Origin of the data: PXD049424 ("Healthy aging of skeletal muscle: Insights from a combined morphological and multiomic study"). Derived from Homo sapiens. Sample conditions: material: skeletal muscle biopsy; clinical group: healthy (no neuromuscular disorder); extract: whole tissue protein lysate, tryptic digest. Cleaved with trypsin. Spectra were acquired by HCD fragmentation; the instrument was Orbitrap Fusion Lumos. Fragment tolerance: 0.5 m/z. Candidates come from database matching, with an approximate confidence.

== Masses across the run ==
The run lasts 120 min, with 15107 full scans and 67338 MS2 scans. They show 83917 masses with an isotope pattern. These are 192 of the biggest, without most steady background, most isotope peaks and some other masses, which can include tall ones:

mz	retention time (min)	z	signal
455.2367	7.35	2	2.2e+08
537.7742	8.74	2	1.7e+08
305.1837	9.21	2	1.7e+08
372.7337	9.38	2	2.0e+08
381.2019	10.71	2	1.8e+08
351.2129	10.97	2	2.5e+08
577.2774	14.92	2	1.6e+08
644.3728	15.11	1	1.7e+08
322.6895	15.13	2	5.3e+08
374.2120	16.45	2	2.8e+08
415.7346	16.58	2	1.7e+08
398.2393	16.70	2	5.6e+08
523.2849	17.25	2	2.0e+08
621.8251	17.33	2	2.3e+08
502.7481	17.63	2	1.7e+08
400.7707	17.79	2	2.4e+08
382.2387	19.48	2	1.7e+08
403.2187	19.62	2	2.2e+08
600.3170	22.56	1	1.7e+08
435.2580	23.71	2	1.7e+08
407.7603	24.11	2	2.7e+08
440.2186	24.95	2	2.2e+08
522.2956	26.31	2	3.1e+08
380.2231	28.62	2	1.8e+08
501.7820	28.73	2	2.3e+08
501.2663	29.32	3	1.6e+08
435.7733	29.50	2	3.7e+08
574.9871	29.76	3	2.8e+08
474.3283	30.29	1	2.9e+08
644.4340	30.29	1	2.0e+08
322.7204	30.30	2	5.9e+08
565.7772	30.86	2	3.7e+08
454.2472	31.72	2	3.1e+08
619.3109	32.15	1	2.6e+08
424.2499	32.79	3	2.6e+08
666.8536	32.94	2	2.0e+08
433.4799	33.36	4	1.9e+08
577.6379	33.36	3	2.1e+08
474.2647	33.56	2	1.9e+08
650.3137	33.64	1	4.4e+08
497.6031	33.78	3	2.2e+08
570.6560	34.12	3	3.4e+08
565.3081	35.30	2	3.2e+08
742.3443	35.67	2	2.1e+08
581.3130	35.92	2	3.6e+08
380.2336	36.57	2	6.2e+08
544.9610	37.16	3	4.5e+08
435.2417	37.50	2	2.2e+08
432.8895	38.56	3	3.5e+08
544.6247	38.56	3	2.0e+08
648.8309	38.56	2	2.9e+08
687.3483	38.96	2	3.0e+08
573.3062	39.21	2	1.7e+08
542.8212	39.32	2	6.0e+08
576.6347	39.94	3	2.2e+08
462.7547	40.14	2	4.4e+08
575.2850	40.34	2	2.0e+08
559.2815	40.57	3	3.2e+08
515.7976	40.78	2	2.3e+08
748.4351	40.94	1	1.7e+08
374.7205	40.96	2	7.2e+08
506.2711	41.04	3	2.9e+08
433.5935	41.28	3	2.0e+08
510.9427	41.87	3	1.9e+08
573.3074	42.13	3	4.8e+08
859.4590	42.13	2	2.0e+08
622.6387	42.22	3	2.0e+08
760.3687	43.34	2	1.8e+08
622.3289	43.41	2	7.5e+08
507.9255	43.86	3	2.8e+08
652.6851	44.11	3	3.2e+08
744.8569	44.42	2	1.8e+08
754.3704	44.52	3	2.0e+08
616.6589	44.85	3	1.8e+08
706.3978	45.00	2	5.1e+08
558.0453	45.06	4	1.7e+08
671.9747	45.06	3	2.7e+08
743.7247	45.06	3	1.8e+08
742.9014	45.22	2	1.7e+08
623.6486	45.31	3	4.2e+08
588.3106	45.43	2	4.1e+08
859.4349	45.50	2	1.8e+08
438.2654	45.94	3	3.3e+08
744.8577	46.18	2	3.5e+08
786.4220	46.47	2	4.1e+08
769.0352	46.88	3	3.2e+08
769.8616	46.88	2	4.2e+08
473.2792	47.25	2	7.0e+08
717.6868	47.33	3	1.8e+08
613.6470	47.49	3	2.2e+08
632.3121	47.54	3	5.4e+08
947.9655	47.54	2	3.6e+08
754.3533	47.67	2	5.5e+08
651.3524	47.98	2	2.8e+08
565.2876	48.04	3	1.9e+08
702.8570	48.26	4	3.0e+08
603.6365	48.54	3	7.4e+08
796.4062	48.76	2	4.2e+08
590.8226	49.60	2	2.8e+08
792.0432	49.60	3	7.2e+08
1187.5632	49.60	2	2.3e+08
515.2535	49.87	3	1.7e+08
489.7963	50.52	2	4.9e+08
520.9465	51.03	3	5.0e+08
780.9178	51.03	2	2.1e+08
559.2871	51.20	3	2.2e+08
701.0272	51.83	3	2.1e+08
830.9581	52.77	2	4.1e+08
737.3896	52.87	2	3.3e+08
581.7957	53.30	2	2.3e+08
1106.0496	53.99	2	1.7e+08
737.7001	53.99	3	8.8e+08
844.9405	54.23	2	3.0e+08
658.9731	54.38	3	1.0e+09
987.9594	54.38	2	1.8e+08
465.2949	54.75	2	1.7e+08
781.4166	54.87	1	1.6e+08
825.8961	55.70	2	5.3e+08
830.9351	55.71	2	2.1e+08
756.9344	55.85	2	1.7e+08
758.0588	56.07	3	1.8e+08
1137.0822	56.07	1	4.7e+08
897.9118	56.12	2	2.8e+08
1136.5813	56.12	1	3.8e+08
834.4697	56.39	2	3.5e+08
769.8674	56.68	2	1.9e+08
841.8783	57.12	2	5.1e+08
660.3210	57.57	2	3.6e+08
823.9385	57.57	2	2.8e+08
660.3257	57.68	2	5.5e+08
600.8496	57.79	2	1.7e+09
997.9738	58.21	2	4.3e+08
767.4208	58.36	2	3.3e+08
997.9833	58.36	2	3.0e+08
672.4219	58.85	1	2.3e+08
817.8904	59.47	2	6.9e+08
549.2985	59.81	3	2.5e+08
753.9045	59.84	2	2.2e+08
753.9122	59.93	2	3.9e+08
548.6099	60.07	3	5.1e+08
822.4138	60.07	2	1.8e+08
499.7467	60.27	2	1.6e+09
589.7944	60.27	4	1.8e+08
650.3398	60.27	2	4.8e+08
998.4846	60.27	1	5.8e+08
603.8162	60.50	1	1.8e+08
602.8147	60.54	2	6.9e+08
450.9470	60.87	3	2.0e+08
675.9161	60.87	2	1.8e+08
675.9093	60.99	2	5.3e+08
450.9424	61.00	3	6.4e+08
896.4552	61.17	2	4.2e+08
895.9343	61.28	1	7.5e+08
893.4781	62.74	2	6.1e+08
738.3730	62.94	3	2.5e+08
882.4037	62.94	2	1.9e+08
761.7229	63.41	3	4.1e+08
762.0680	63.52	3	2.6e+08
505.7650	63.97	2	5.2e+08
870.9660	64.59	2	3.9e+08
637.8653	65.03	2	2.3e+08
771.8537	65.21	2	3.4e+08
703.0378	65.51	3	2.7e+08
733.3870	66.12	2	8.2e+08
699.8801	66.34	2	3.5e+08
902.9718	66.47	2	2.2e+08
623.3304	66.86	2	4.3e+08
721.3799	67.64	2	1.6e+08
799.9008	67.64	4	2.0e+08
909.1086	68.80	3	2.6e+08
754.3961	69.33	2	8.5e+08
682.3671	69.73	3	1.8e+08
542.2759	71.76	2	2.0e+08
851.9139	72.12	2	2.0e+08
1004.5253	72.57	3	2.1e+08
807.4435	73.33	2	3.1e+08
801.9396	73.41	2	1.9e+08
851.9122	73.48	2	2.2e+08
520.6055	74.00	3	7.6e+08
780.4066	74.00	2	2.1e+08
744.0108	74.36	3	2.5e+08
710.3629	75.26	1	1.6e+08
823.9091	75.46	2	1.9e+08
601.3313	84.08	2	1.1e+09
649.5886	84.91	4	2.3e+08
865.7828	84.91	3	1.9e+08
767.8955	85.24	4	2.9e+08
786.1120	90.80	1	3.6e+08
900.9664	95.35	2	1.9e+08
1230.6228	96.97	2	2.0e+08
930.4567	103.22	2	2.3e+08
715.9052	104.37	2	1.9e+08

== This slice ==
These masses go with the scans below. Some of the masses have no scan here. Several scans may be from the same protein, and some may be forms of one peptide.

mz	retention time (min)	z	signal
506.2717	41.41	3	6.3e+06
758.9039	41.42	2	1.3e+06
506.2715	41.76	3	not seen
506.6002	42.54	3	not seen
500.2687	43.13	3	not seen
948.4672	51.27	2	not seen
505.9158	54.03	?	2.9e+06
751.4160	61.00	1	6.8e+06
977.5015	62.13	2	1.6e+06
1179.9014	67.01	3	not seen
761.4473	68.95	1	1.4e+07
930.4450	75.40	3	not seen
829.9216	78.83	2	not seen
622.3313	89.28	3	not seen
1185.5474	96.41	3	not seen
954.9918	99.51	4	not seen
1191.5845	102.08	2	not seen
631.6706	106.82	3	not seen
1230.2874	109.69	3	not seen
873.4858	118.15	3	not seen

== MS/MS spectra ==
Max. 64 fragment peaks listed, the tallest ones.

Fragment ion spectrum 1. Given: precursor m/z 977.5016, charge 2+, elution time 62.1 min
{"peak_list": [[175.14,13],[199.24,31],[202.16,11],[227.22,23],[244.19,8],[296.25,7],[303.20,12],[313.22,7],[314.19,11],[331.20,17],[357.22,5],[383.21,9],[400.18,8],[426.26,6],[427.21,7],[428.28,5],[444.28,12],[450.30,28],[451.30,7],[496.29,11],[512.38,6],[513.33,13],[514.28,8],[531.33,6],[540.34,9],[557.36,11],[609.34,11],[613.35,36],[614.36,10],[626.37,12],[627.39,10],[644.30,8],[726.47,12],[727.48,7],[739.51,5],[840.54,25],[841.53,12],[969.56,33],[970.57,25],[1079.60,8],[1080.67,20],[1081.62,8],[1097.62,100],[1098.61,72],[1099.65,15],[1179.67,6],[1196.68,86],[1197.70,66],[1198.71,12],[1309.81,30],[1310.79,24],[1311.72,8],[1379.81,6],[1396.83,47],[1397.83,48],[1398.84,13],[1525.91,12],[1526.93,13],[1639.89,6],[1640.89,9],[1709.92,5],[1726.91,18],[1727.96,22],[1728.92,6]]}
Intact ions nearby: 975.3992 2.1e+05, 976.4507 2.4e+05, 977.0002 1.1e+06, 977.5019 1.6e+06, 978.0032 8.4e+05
Assignments: y1 175.14, y2 303.20, y3 450.30, y4 613.35, y5 726.47, y6 840.54, y7 969.56, y8 1097.62, y9 1196.68, y10 1309.81, y11 1396.83, y12 1525.91, y13 1639.89, y14 1726.91, b2 227.22, b3 314.19, b4 428.28, b5 557.36, b6 644.30, y8-18 1079.60, y8-17 1080.67, y9-17 1179.67, y11-17 1379.81, y14-17 1709.92, b3-18 296.25, b5-17 540.34, b6-18 626.37, b7-18 739.51, a2 199.24, y3 isotope 451.30, y4 isotope 614.36, y5 isotope 727.48, y6 isotope 841.53, y7 isotope 970.57, y8-17 isotope 1081.62, y8 isotope 1098.61, y9 isotope 1197.70, y10 isotope 1310.79, y11 isotope 1397.83, y12 isotope 1526.93, y14 isotope 1727.96
Best hit: ILSNESLVQENLYFQR picked at isotope +1
Match probability: 0.75
Alternatives: ILSNESLVQEN(+0.98)LYFQR - 0.10; ILSNESLVQ(+0.98)ENLYFQR - 0.05
Source protein: Protein-arginine deiminase type-2 (PADI2, Q9Y2J8)

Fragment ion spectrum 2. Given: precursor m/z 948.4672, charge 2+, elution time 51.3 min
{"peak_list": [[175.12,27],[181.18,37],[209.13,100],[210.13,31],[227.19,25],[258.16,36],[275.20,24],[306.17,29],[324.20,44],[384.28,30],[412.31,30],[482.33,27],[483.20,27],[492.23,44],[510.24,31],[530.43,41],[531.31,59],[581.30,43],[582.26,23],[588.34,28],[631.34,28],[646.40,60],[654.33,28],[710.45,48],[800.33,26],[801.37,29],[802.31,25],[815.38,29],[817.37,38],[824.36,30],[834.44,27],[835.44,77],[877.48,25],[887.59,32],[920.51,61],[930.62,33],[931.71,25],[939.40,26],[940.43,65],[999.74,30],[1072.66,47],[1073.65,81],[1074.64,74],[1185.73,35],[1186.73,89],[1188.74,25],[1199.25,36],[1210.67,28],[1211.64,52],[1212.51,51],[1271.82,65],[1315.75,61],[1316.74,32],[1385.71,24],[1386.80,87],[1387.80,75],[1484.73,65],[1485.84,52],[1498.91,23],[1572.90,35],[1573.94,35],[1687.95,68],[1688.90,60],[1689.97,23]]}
Assignments: y1 175.12, y4 531.31, y5 646.40, y7 887.59, y9 1073.65, y10 1186.73, y11 1315.75, y12 1386.80, y13 1485.84, y14 1572.90, y15 1687.95, b2 209.13, b3 324.20, b5 510.24, b6 581.30, b7 710.45, b8^2 412.31, b3-18 306.17, b5-18 492.23, a2 181.18, a5 482.33, precursor-18^2 939.40, y11 isotope 1316.74, y12 isotope 1387.80, y14 isotope 1573.94, y15 isotope 1688.90
Best hit: HADSVAELGEQIDS(+27.99)LQR
Match probability: 0.85
Source protein: Myosin-4 (MYH4, Q9Y623)

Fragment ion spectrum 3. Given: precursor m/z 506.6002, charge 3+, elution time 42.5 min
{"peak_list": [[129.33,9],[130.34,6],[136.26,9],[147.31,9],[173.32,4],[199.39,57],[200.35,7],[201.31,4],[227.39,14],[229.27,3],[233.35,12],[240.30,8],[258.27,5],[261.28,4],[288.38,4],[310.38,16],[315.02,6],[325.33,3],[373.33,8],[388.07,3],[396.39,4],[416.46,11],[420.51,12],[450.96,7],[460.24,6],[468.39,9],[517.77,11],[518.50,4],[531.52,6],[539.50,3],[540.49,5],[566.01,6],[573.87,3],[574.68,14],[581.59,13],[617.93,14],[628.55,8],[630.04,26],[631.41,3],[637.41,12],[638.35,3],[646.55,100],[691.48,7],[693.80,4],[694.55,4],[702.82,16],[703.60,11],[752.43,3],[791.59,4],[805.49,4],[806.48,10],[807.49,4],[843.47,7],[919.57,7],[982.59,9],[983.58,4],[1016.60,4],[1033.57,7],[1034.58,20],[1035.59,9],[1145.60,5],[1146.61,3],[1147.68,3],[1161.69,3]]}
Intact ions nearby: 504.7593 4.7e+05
Assignments: y1 147.31, y2 310.38, y8 1034.58, y8^2 517.77, y9^2 574.68, y10^2 617.93, y11^2 646.55, y12^2 702.82, b2 227.39, y1-18 129.33, y11-18^2 637.41, a2 199.39, imm Y 136.26, y8 isotope 1035.59
Best hit: LLGSIEIDHTQ(+0.98)YK
Match probability: 0.70
Source protein: Myosin-4 (MYH4, Q9Y623), if the peptide is right

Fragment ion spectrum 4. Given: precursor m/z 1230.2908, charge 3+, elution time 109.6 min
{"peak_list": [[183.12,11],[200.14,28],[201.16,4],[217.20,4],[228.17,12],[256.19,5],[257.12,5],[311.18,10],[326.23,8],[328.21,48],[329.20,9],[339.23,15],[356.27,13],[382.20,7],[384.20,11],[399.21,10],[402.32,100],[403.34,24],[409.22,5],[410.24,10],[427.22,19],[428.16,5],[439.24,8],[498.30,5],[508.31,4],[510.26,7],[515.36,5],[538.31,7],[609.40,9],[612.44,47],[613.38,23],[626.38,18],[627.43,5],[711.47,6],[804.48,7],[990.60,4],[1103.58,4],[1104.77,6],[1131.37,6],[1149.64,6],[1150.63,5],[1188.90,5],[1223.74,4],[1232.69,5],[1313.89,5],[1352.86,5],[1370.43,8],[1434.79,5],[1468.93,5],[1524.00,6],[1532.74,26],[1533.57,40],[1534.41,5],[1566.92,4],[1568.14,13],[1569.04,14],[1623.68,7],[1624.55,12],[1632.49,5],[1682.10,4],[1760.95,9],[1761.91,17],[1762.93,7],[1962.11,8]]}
Assignments: y4 402.32, y5 515.36, y6 612.44, y7 711.47, y7^2 356.27, y11 1223.74, y12 1352.86, y14 1566.92, y16 1760.95, y27^2 1532.74, y28^2 1568.14, b2 200.14, b3 328.21, b4 427.22, b6 626.38, y4-18 384.20, y5-17 498.30, b2-17 183.12, b3-17 311.18, b4-18 409.22, b4-17 410.24, b5-17 538.31, b6-17 609.40, b8-18 804.48, a4 399.21, y4 isotope 403.34, b4 isotope 428.16, y6 isotope 613.38, b6 isotope 627.43
Best hit: AQQVQAPVELYSDWLTVGHVDEFMSFVPIPGTK
Match probability: 0.90
Source protein: Protein-arginine deiminase type-2 (PADI2, Q9Y2J8)

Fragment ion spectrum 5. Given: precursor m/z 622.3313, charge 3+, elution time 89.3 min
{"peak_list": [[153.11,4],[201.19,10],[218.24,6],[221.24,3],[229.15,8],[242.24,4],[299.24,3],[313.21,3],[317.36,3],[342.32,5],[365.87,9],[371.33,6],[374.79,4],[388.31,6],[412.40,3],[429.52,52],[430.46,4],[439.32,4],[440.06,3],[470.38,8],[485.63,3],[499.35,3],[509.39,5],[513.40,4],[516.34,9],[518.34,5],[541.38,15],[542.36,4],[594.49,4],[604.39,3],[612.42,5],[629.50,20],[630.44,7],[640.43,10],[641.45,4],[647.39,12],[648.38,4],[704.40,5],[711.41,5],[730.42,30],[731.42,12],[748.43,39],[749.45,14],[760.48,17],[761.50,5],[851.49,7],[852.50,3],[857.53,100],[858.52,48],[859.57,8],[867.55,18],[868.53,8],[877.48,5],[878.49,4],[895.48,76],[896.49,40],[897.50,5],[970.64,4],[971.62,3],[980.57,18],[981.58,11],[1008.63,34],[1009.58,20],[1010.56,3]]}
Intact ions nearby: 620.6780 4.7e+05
Assignments: y2 218.24, y3 317.36, y4 388.31, y5 516.34, y6 629.50, y7 760.48, y8 857.53, y8^2 429.52, y9 970.64, b4 518.34, b5 647.39, b6 748.43, b6^2 374.79, b7 895.48, b8 1008.63, y2-17 201.19, y3-18 299.24, y5-17 499.35, y6-17 612.42, b6-18^2 365.87, b7-18 877.48, a7 867.55, a8 980.57, b6-18 or b12-18^2 730.42, y6 isotope 630.44, b5 isotope 648.38, b6 isotope 749.45, y7 isotope 761.50, y8 isotope 858.52, b7 isotope 896.49, y9 isotope 971.62, b8 isotope 1009.58
Best hit: RVDFETFLPMLQAVAK
Match probability: 0.90
Source protein: Myosin light chain 6B (MYL6B, P14649)

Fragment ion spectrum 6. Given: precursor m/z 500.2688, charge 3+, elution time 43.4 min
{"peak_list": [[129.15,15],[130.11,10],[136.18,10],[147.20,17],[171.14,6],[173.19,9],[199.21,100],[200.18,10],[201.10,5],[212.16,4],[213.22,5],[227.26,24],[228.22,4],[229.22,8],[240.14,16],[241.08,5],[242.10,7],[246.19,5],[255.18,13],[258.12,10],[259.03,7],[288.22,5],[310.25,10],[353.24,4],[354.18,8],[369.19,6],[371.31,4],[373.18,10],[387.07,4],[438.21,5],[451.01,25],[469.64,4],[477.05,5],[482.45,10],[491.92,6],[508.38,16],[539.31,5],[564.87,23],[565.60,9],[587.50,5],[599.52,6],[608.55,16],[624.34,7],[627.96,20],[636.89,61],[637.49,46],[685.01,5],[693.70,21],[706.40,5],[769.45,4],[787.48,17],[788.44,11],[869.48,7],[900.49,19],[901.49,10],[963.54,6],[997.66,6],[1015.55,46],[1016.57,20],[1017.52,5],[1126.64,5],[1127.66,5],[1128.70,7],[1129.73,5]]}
Assignments: y1 147.20, y2 310.25, y3 438.21, y4 539.31, y8 1015.55, y8^2 508.38, y9 1128.70, y9^2 564.87, y10^2 608.55, y11^2 636.89, y12^2 693.70, b2 227.26, b4 371.31, y1-18 129.15, y7-17 869.48, y11-18^2 627.96, b4-18 353.24, a2 199.21, imm Y 136.18, y8 isotope 1016.57, y9 isotope 1129.73
Best hit: LLGSIEID(-18.01)HTQYK
Match probability: 0.80
Alternatives: LLGSIE(-18.01)IDHTQYK - 0.05
The site of the modification is ambiguous.
Source protein: Myosin-4 (MYH4, Q9Y623)

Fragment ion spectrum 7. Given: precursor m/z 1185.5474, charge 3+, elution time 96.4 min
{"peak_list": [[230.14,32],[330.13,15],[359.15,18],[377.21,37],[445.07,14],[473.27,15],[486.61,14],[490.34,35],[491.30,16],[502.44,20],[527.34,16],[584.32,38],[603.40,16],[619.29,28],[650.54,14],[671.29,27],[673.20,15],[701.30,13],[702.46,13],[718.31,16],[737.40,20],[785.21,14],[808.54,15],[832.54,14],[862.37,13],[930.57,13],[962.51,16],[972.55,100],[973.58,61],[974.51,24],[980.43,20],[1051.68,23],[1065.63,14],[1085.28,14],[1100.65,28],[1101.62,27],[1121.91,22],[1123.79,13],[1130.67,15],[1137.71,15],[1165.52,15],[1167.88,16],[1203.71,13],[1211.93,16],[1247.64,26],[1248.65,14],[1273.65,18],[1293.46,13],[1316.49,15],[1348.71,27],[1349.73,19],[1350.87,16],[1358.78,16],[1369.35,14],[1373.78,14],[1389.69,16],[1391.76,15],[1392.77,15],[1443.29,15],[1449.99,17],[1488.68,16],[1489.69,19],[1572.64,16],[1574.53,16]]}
Assignments: y5 584.32, y6 671.29, y9 972.55, y10 1100.65, y11 1247.64, y12 1348.71, b2 230.14, b3 377.21, b4 490.34, b5 619.29, b6 718.31, b4-17 473.27, b17-18^2 980.43, y3 or b3-18 359.15, b4 isotope 491.30, y9 isotope 973.58, y11 isotope 1248.65, y12 isotope 1349.73
Best hit: DNFLEVPNLSDSLC(+57.02)EDEEVTFQPGFSPQPSR picked at isotope +1
Match probability: 0.60
Alternatives: DNFLEVPN(+0.98)LSDSLC(+57.02)EDEEVTFQPGFSPQPSR - 0.25
The extra dalton could be deamidation or an isotope peak.
Source protein: Protein phosphatase 1 regulatory subunit 3A (PPP1R3A, Q16821)

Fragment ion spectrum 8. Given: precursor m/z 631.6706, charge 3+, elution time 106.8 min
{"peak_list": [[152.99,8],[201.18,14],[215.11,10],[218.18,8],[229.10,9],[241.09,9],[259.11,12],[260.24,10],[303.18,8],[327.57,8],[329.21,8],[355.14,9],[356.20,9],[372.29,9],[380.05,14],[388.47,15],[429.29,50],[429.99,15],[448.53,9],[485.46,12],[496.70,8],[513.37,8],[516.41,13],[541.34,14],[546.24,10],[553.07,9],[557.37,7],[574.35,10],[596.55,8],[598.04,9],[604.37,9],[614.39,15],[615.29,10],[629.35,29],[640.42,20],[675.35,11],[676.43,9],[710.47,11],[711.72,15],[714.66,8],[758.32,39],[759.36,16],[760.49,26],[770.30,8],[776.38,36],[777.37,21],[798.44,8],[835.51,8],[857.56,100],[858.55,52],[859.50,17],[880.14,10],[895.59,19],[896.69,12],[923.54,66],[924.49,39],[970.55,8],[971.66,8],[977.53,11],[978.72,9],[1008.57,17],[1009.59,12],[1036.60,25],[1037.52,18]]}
Compared with scan 5, this peptide measures about 28.02 Da heavier. The peaks in common include scan 5's y2, y4, y5, y6, y7, y8, y8^2 and y9. Moved by the same mass: that scan's b4 to 546.24, b5 to 675.35, b6 to 776.38, b7 to 923.54, b8 to 1036.60.
Assignments: y2 218.18, y4 388.47, y5 516.41, y6 629.35, y7 760.49, y8 857.56, y8^2 429.29, y9 970.55, b4 546.24, b5 675.35, b6 776.38, b7 923.54, b8 1036.60, y2-17 201.18, b5-18^2 329.21, b6 isotope 777.37, y8 isotope 858.55, b7 isotope 924.49, b8 isotope 1037.52
Best hit: (+27.99)-RVDFETFLPMLQAVAK
Match probability: 0.80
Source protein: Myosin light chain 6B (MYL6B, P14649), if the peptide is right

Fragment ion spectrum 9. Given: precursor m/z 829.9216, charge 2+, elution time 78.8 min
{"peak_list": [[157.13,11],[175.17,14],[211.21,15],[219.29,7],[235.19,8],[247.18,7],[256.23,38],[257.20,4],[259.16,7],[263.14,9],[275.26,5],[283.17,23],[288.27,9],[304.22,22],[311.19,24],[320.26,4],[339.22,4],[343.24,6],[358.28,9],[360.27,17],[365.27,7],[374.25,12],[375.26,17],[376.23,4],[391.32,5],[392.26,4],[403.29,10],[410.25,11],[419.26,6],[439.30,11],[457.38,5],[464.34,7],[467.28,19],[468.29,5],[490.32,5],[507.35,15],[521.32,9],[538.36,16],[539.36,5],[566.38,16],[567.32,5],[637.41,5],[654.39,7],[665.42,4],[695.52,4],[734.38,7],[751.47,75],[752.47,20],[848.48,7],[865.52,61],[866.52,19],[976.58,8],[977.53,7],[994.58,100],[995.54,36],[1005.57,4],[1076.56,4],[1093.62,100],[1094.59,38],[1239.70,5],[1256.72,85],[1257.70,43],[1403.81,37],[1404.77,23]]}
Assignments: y1 175.17, y3 360.27, y4 507.35, y5 654.39, y6 751.47, y7 865.52, y8 994.58, y9 1093.62, y10 1256.72, y11 1403.81, b2 157.13, b3 256.23, b4 403.29, b5 566.38, b6 665.42, b9 1005.57, y3-17 343.24, y4-17 490.32, y6-17 734.38, y7-17 848.48, y8-18 976.58, y9-17 1076.56, y10-17 1239.70, a4 375.26, a5 538.36, b5 isotope 567.32, y6 isotope 752.47, y7 isotope 866.52, y8 isotope 995.54, y9 isotope 1094.59, y10 isotope 1257.70, y11 isotope 1404.77
Best hit: VGVFYVENPFFGQR
Match probability: 0.99
Source protein: Protein-arginine deiminase type-2 (PADI2, Q9Y2J8)

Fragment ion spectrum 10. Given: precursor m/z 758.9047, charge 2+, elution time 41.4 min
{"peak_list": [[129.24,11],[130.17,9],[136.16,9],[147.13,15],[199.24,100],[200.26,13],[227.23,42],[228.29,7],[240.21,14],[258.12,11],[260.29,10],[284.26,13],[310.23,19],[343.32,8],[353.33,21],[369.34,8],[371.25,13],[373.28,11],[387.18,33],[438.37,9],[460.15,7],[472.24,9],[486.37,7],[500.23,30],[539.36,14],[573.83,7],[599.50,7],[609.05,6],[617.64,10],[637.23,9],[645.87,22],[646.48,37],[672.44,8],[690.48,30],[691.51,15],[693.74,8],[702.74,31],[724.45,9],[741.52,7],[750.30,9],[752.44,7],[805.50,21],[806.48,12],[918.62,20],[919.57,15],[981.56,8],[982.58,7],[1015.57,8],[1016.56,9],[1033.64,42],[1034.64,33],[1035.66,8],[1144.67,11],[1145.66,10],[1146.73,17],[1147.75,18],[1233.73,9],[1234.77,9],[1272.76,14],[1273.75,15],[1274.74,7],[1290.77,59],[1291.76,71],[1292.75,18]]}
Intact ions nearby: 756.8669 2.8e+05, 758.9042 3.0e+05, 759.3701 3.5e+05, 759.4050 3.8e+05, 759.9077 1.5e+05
Assignments: y1 147.13, y2 310.23, y3 438.37, y4 539.36, y8 1033.64, y9 1146.73, y9^2 573.83, y10 1233.73, y10^2 617.64, y11 1290.77, y11^2 645.87, y12^2 702.74, b2 227.23, b3 284.26, b4 371.25, y1-18 129.24, y8-18 1015.57, y8-17 1016.56, y11-18 1272.76, y11-17 1273.75, b4-18 353.33, a2 199.24, a4 343.32, precursor-18^2 750.30, imm Y 136.16, y8 isotope 1034.64, y11-17 isotope 1274.74
Best hit: LLGSIEIDHTQYK
Match probability: 0.99
Source protein: Myosin-4 (MYH4, Q9Y623)

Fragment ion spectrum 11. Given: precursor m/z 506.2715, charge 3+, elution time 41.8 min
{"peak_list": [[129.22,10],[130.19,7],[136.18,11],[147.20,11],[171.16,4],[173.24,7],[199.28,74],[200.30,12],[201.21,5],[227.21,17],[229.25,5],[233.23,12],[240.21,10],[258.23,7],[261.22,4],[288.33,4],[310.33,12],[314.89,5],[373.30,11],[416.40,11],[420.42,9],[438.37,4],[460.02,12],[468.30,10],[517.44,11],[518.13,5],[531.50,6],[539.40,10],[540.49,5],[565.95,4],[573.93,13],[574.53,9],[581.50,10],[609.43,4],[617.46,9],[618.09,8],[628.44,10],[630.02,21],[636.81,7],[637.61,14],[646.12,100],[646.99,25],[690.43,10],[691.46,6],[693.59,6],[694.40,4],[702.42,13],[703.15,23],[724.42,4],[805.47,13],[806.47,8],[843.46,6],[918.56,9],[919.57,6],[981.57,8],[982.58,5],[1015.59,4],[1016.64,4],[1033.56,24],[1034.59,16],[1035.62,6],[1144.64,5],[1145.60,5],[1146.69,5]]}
Same neutral mass as scan 10, in a different charge state and at about the same time. The peaks in common include scan 10's y3, y4, y8, y9, y9^2, y10^2, y11^2 and y12^2.
Assignments: y1 147.20, y2 310.33, y3 438.37, y4 539.40, y8 1033.56, y8^2 517.44, y9 1146.69, y9^2 573.93, y10^2 617.46, y11^2 646.12, y12^2 702.42, b2 227.21, y1-18 129.22, y3-18 420.42, y8-18 1015.59, y12-18^2 693.59, b10-18^2 531.50, a2 199.28, imm Y 136.18, y8 isotope 1034.59
Best hit: LLGSIEIDHTQYK
Match probability: 0.99
Source protein: Myosin-4 (MYH4, Q9Y623)

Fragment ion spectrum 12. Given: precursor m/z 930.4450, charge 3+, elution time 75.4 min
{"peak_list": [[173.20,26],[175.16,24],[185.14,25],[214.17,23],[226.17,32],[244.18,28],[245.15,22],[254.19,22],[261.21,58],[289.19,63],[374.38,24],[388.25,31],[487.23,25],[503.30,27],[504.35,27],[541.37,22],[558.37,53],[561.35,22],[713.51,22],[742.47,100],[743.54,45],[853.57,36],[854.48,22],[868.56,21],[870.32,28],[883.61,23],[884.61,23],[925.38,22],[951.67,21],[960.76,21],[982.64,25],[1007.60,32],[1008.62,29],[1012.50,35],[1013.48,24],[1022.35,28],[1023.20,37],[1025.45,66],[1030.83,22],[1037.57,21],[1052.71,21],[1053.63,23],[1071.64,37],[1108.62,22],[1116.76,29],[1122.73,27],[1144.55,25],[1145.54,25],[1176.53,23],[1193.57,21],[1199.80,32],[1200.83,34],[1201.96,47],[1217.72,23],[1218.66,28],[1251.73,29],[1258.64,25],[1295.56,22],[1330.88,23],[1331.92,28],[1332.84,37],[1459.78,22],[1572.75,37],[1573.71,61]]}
Assignments: y2 261.21, y3 374.38, y5 558.37, y7 742.47, y9 1007.60, y9^2 504.35, y11 1217.72, y18^2 1022.35, y21^2 1201.96, b2 289.19, b3 388.25, b4 503.30, b8 1012.50, b10 1258.64, b13 1572.75, b16^2 960.76, b19^2 1116.76, y2-17 244.18, y5-17 541.37, b16-18^2 951.67, b21-18^2 or y11-18 1199.80, y7 isotope 743.54, b8 isotope 1013.48
Best hit: (+27.99)-FIVDGWHEMDAENPLHQPSPSLNK
Match probability: 0.80
Source protein: Hydroxyacyl-coenzyme A dehydrogenase, mitochondrial (HADH, Q16836), if the peptide is right

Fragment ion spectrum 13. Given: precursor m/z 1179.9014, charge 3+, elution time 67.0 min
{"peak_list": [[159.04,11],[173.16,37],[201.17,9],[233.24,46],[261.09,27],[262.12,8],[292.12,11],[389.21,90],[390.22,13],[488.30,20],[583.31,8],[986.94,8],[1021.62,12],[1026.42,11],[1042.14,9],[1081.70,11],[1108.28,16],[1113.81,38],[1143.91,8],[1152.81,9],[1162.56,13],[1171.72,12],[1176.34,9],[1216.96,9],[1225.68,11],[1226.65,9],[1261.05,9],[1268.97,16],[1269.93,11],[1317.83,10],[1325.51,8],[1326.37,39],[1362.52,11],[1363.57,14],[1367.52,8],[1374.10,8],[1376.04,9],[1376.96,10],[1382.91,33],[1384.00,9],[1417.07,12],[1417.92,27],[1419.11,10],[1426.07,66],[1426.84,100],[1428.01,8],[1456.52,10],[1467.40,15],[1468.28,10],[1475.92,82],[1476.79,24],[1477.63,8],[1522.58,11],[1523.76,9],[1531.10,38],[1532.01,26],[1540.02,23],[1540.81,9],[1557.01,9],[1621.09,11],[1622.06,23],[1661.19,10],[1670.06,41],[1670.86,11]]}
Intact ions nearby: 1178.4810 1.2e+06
Assignments: no ion series assigned
Best hit: no reliable match

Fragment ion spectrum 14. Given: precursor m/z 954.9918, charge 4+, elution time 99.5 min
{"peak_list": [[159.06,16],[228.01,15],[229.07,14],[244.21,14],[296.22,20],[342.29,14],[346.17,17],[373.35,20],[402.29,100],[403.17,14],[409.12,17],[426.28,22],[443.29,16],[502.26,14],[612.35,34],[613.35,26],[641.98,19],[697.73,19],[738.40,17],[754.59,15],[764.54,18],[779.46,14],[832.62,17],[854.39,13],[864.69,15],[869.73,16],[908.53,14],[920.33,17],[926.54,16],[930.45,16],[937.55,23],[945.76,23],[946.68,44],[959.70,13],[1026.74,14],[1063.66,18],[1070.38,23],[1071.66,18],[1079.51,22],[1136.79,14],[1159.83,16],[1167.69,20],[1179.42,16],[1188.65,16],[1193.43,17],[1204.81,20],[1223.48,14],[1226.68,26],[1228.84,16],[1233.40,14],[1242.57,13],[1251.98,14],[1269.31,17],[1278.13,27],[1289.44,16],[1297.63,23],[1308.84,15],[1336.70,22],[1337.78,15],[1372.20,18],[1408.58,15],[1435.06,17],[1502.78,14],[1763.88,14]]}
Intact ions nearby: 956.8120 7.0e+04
Against scan 4, this peptide measures about 128.09 Da heavier. Recurring here: that scan's y4, y6 and y11.
Assignments: y4 402.29, y6 612.35, y9 945.76, y11 1223.48, y17^2 930.45, b6^2 342.29, b8^2 426.28, b10 1079.51, b14^2 779.46, b22^2 1233.40, b23^2 1297.63, imm W 159.06, y4 isotope 403.17
Best hit: KAQQVQAPVELYSDWLTVGHVDEFMSFVPIPGTK
Match probability: 0.75
Source protein: Protein-arginine deiminase type-2 (PADI2, Q9Y2J8), if the peptide is right

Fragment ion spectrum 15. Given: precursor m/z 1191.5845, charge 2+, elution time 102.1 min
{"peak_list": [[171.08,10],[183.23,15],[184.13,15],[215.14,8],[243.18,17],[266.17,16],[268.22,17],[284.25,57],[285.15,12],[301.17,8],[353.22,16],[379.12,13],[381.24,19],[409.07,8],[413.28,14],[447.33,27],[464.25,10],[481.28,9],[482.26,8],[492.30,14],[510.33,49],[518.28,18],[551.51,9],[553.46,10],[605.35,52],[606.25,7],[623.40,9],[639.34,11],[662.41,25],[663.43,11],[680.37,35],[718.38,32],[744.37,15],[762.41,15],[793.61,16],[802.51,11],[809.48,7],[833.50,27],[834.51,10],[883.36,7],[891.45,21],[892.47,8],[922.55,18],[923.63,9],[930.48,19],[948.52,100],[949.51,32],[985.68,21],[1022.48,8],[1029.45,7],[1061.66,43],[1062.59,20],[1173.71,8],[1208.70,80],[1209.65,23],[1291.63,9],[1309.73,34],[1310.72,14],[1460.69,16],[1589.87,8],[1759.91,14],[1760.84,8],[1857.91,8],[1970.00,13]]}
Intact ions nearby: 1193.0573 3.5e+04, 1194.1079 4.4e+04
Assignments: y3 447.33, y4 518.28, y5 605.35, y6 718.38, y7 833.50, y8 948.52, y9 1061.66, y10 1208.70, y11 1309.73, y12 1460.69, y13 1589.87, y17 1970.00, y17^2 985.68, b2 171.08, b4 413.28, b5 510.33, b6 623.40, b7 680.37, b8 793.61, b9 922.55, y8-18 930.48, y11-18 1291.63, b5-18 492.30, b7-18 662.41, b3-18 or y2-18 266.17, y2 or b3 284.25, y15 or b16-18 1759.91, y5 isotope 606.25, b7-18 isotope 663.43, y7 isotope 834.51, b9 isotope 923.63, y8 isotope 949.51, y9 isotope 1062.59, y10 isotope 1209.65, y11 isotope 1310.72
Best hit: GLLEPLGLEC(+47.98)TFIDDISAYHK
Match probability: 0.90
Source protein: Protein-arginine deiminase type-2 (PADI2, Q9Y2J8)

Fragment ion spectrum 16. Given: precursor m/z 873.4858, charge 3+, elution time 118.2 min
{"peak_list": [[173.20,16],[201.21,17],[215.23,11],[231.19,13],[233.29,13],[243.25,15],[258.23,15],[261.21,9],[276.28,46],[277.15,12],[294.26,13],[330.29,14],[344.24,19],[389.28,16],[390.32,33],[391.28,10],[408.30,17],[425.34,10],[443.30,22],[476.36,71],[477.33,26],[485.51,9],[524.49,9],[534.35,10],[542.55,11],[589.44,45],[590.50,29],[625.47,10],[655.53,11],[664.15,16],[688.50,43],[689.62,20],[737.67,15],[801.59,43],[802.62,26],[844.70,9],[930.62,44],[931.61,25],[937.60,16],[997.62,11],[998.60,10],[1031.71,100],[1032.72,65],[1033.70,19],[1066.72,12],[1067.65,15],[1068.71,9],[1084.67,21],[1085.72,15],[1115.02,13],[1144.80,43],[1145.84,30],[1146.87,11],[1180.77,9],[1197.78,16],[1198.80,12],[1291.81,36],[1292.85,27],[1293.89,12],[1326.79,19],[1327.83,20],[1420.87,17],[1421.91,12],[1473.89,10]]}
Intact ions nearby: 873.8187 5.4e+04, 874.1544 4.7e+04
Assignments: y3 389.28, y4 476.36, y5 589.44, y6 688.50, y7 801.59, y8 930.62, y9 1031.71, y10 1144.80, y11 1291.81, y12 1420.87, y19^2 1066.72, b3 390.32, b8^2 443.30, b12 1327.83, b10-18 1067.65, b11-18 1180.77, b2-18 or y2-18 258.23, y2 or b2 276.28, a6 or b12-18^2 655.53, b3 isotope 391.28, y4 isotope 477.33, y6 isotope 689.62, y7 isotope 802.62, y8 isotope 931.61, y9 isotope 1032.72, b10-18 isotope 1068.71, y10 isotope 1145.84, y11 isotope 1292.85, y12 isotope 1421.91
Best hit: FKNPPVN(+0.98)SLSLEFLTELVISLEK
Match probability: 0.40
Alternatives: FKNPPVNSLSLEFLTELVISLEK picked at isotope +1 - 0.30; FKN(+0.98)PPVNSLSLEFLTELVISLEK - 0.15
Source protein: Enoyl-CoA delta isomerase 1, mitochondrial (ECI1, P42126)

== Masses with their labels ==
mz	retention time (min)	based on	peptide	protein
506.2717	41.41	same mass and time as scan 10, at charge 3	LLGSIEIDHTQYK	MYH4
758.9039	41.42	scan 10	LLGSIEIDHTQYK	MYH4
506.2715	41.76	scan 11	LLGSIEIDHTQYK	MYH4
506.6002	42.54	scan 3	LLGSIEIDHTQ(+0.98)YK (uncertain)	MYH4, if the peptide is right
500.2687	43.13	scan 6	LLGSIEID(-18.01)HTQYK (site uncertain)	MYH4
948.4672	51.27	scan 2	HADSVAELGEQIDS(+27.99)LQR	MYH4
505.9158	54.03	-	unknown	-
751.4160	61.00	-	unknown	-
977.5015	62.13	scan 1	ILSNESLVQENLYFQR picked at isotope +1 (modification uncertain)	PADI2
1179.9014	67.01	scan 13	unknown	-
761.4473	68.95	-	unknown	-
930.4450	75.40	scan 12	(+27.99)-FIVDGWHEMDAENPLHQPSPSLNK (uncertain)	HADH, if the peptide is right
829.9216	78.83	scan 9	VGVFYVENPFFGQR	PADI2
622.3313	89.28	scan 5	RVDFETFLPMLQAVAK	MYL6B
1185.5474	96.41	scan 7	DNFLEVPNLSDSLC(+57.02)EDEEVTFQPGFSPQPSR picked at isotope +1 (uncertain)	PPP1R3A
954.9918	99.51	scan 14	KAQQVQAPVELYSDWLTVGHVDEFMSFVPIPGTK (uncertain)	PADI2, if the peptide is right
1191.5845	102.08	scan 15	GLLEPLGLEC(+47.98)TFIDDISAYHK	PADI2
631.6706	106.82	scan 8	(+27.99)-RVDFETFLPMLQAVAK (uncertain)	MYL6B, if the peptide is right
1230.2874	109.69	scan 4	AQQVQAPVELYSDWLTVGHVDEFMSFVPIPGTK	PADI2
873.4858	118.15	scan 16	FKNPPVN(+0.98)SLSLEFLTELVISLEK (modification uncertain)	ECI1

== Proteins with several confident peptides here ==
- Scans 1, 4, 9 and 15: 4 peptides of Protein-arginine deiminase type-2 (PADI2, Q9Y2J8). These scans cover residues 212-225, 453-485, 531-546 and 620-640 of its 665 residues. Scan 14 may belong here too.
- Scans 2, 6, 10 and 11: 2 peptides of Myosin-4 (MYH4, Q9Y623). These scans cover residues 749-761 and 1200-1216 of its 1939 residues. Scan 3 may belong here too.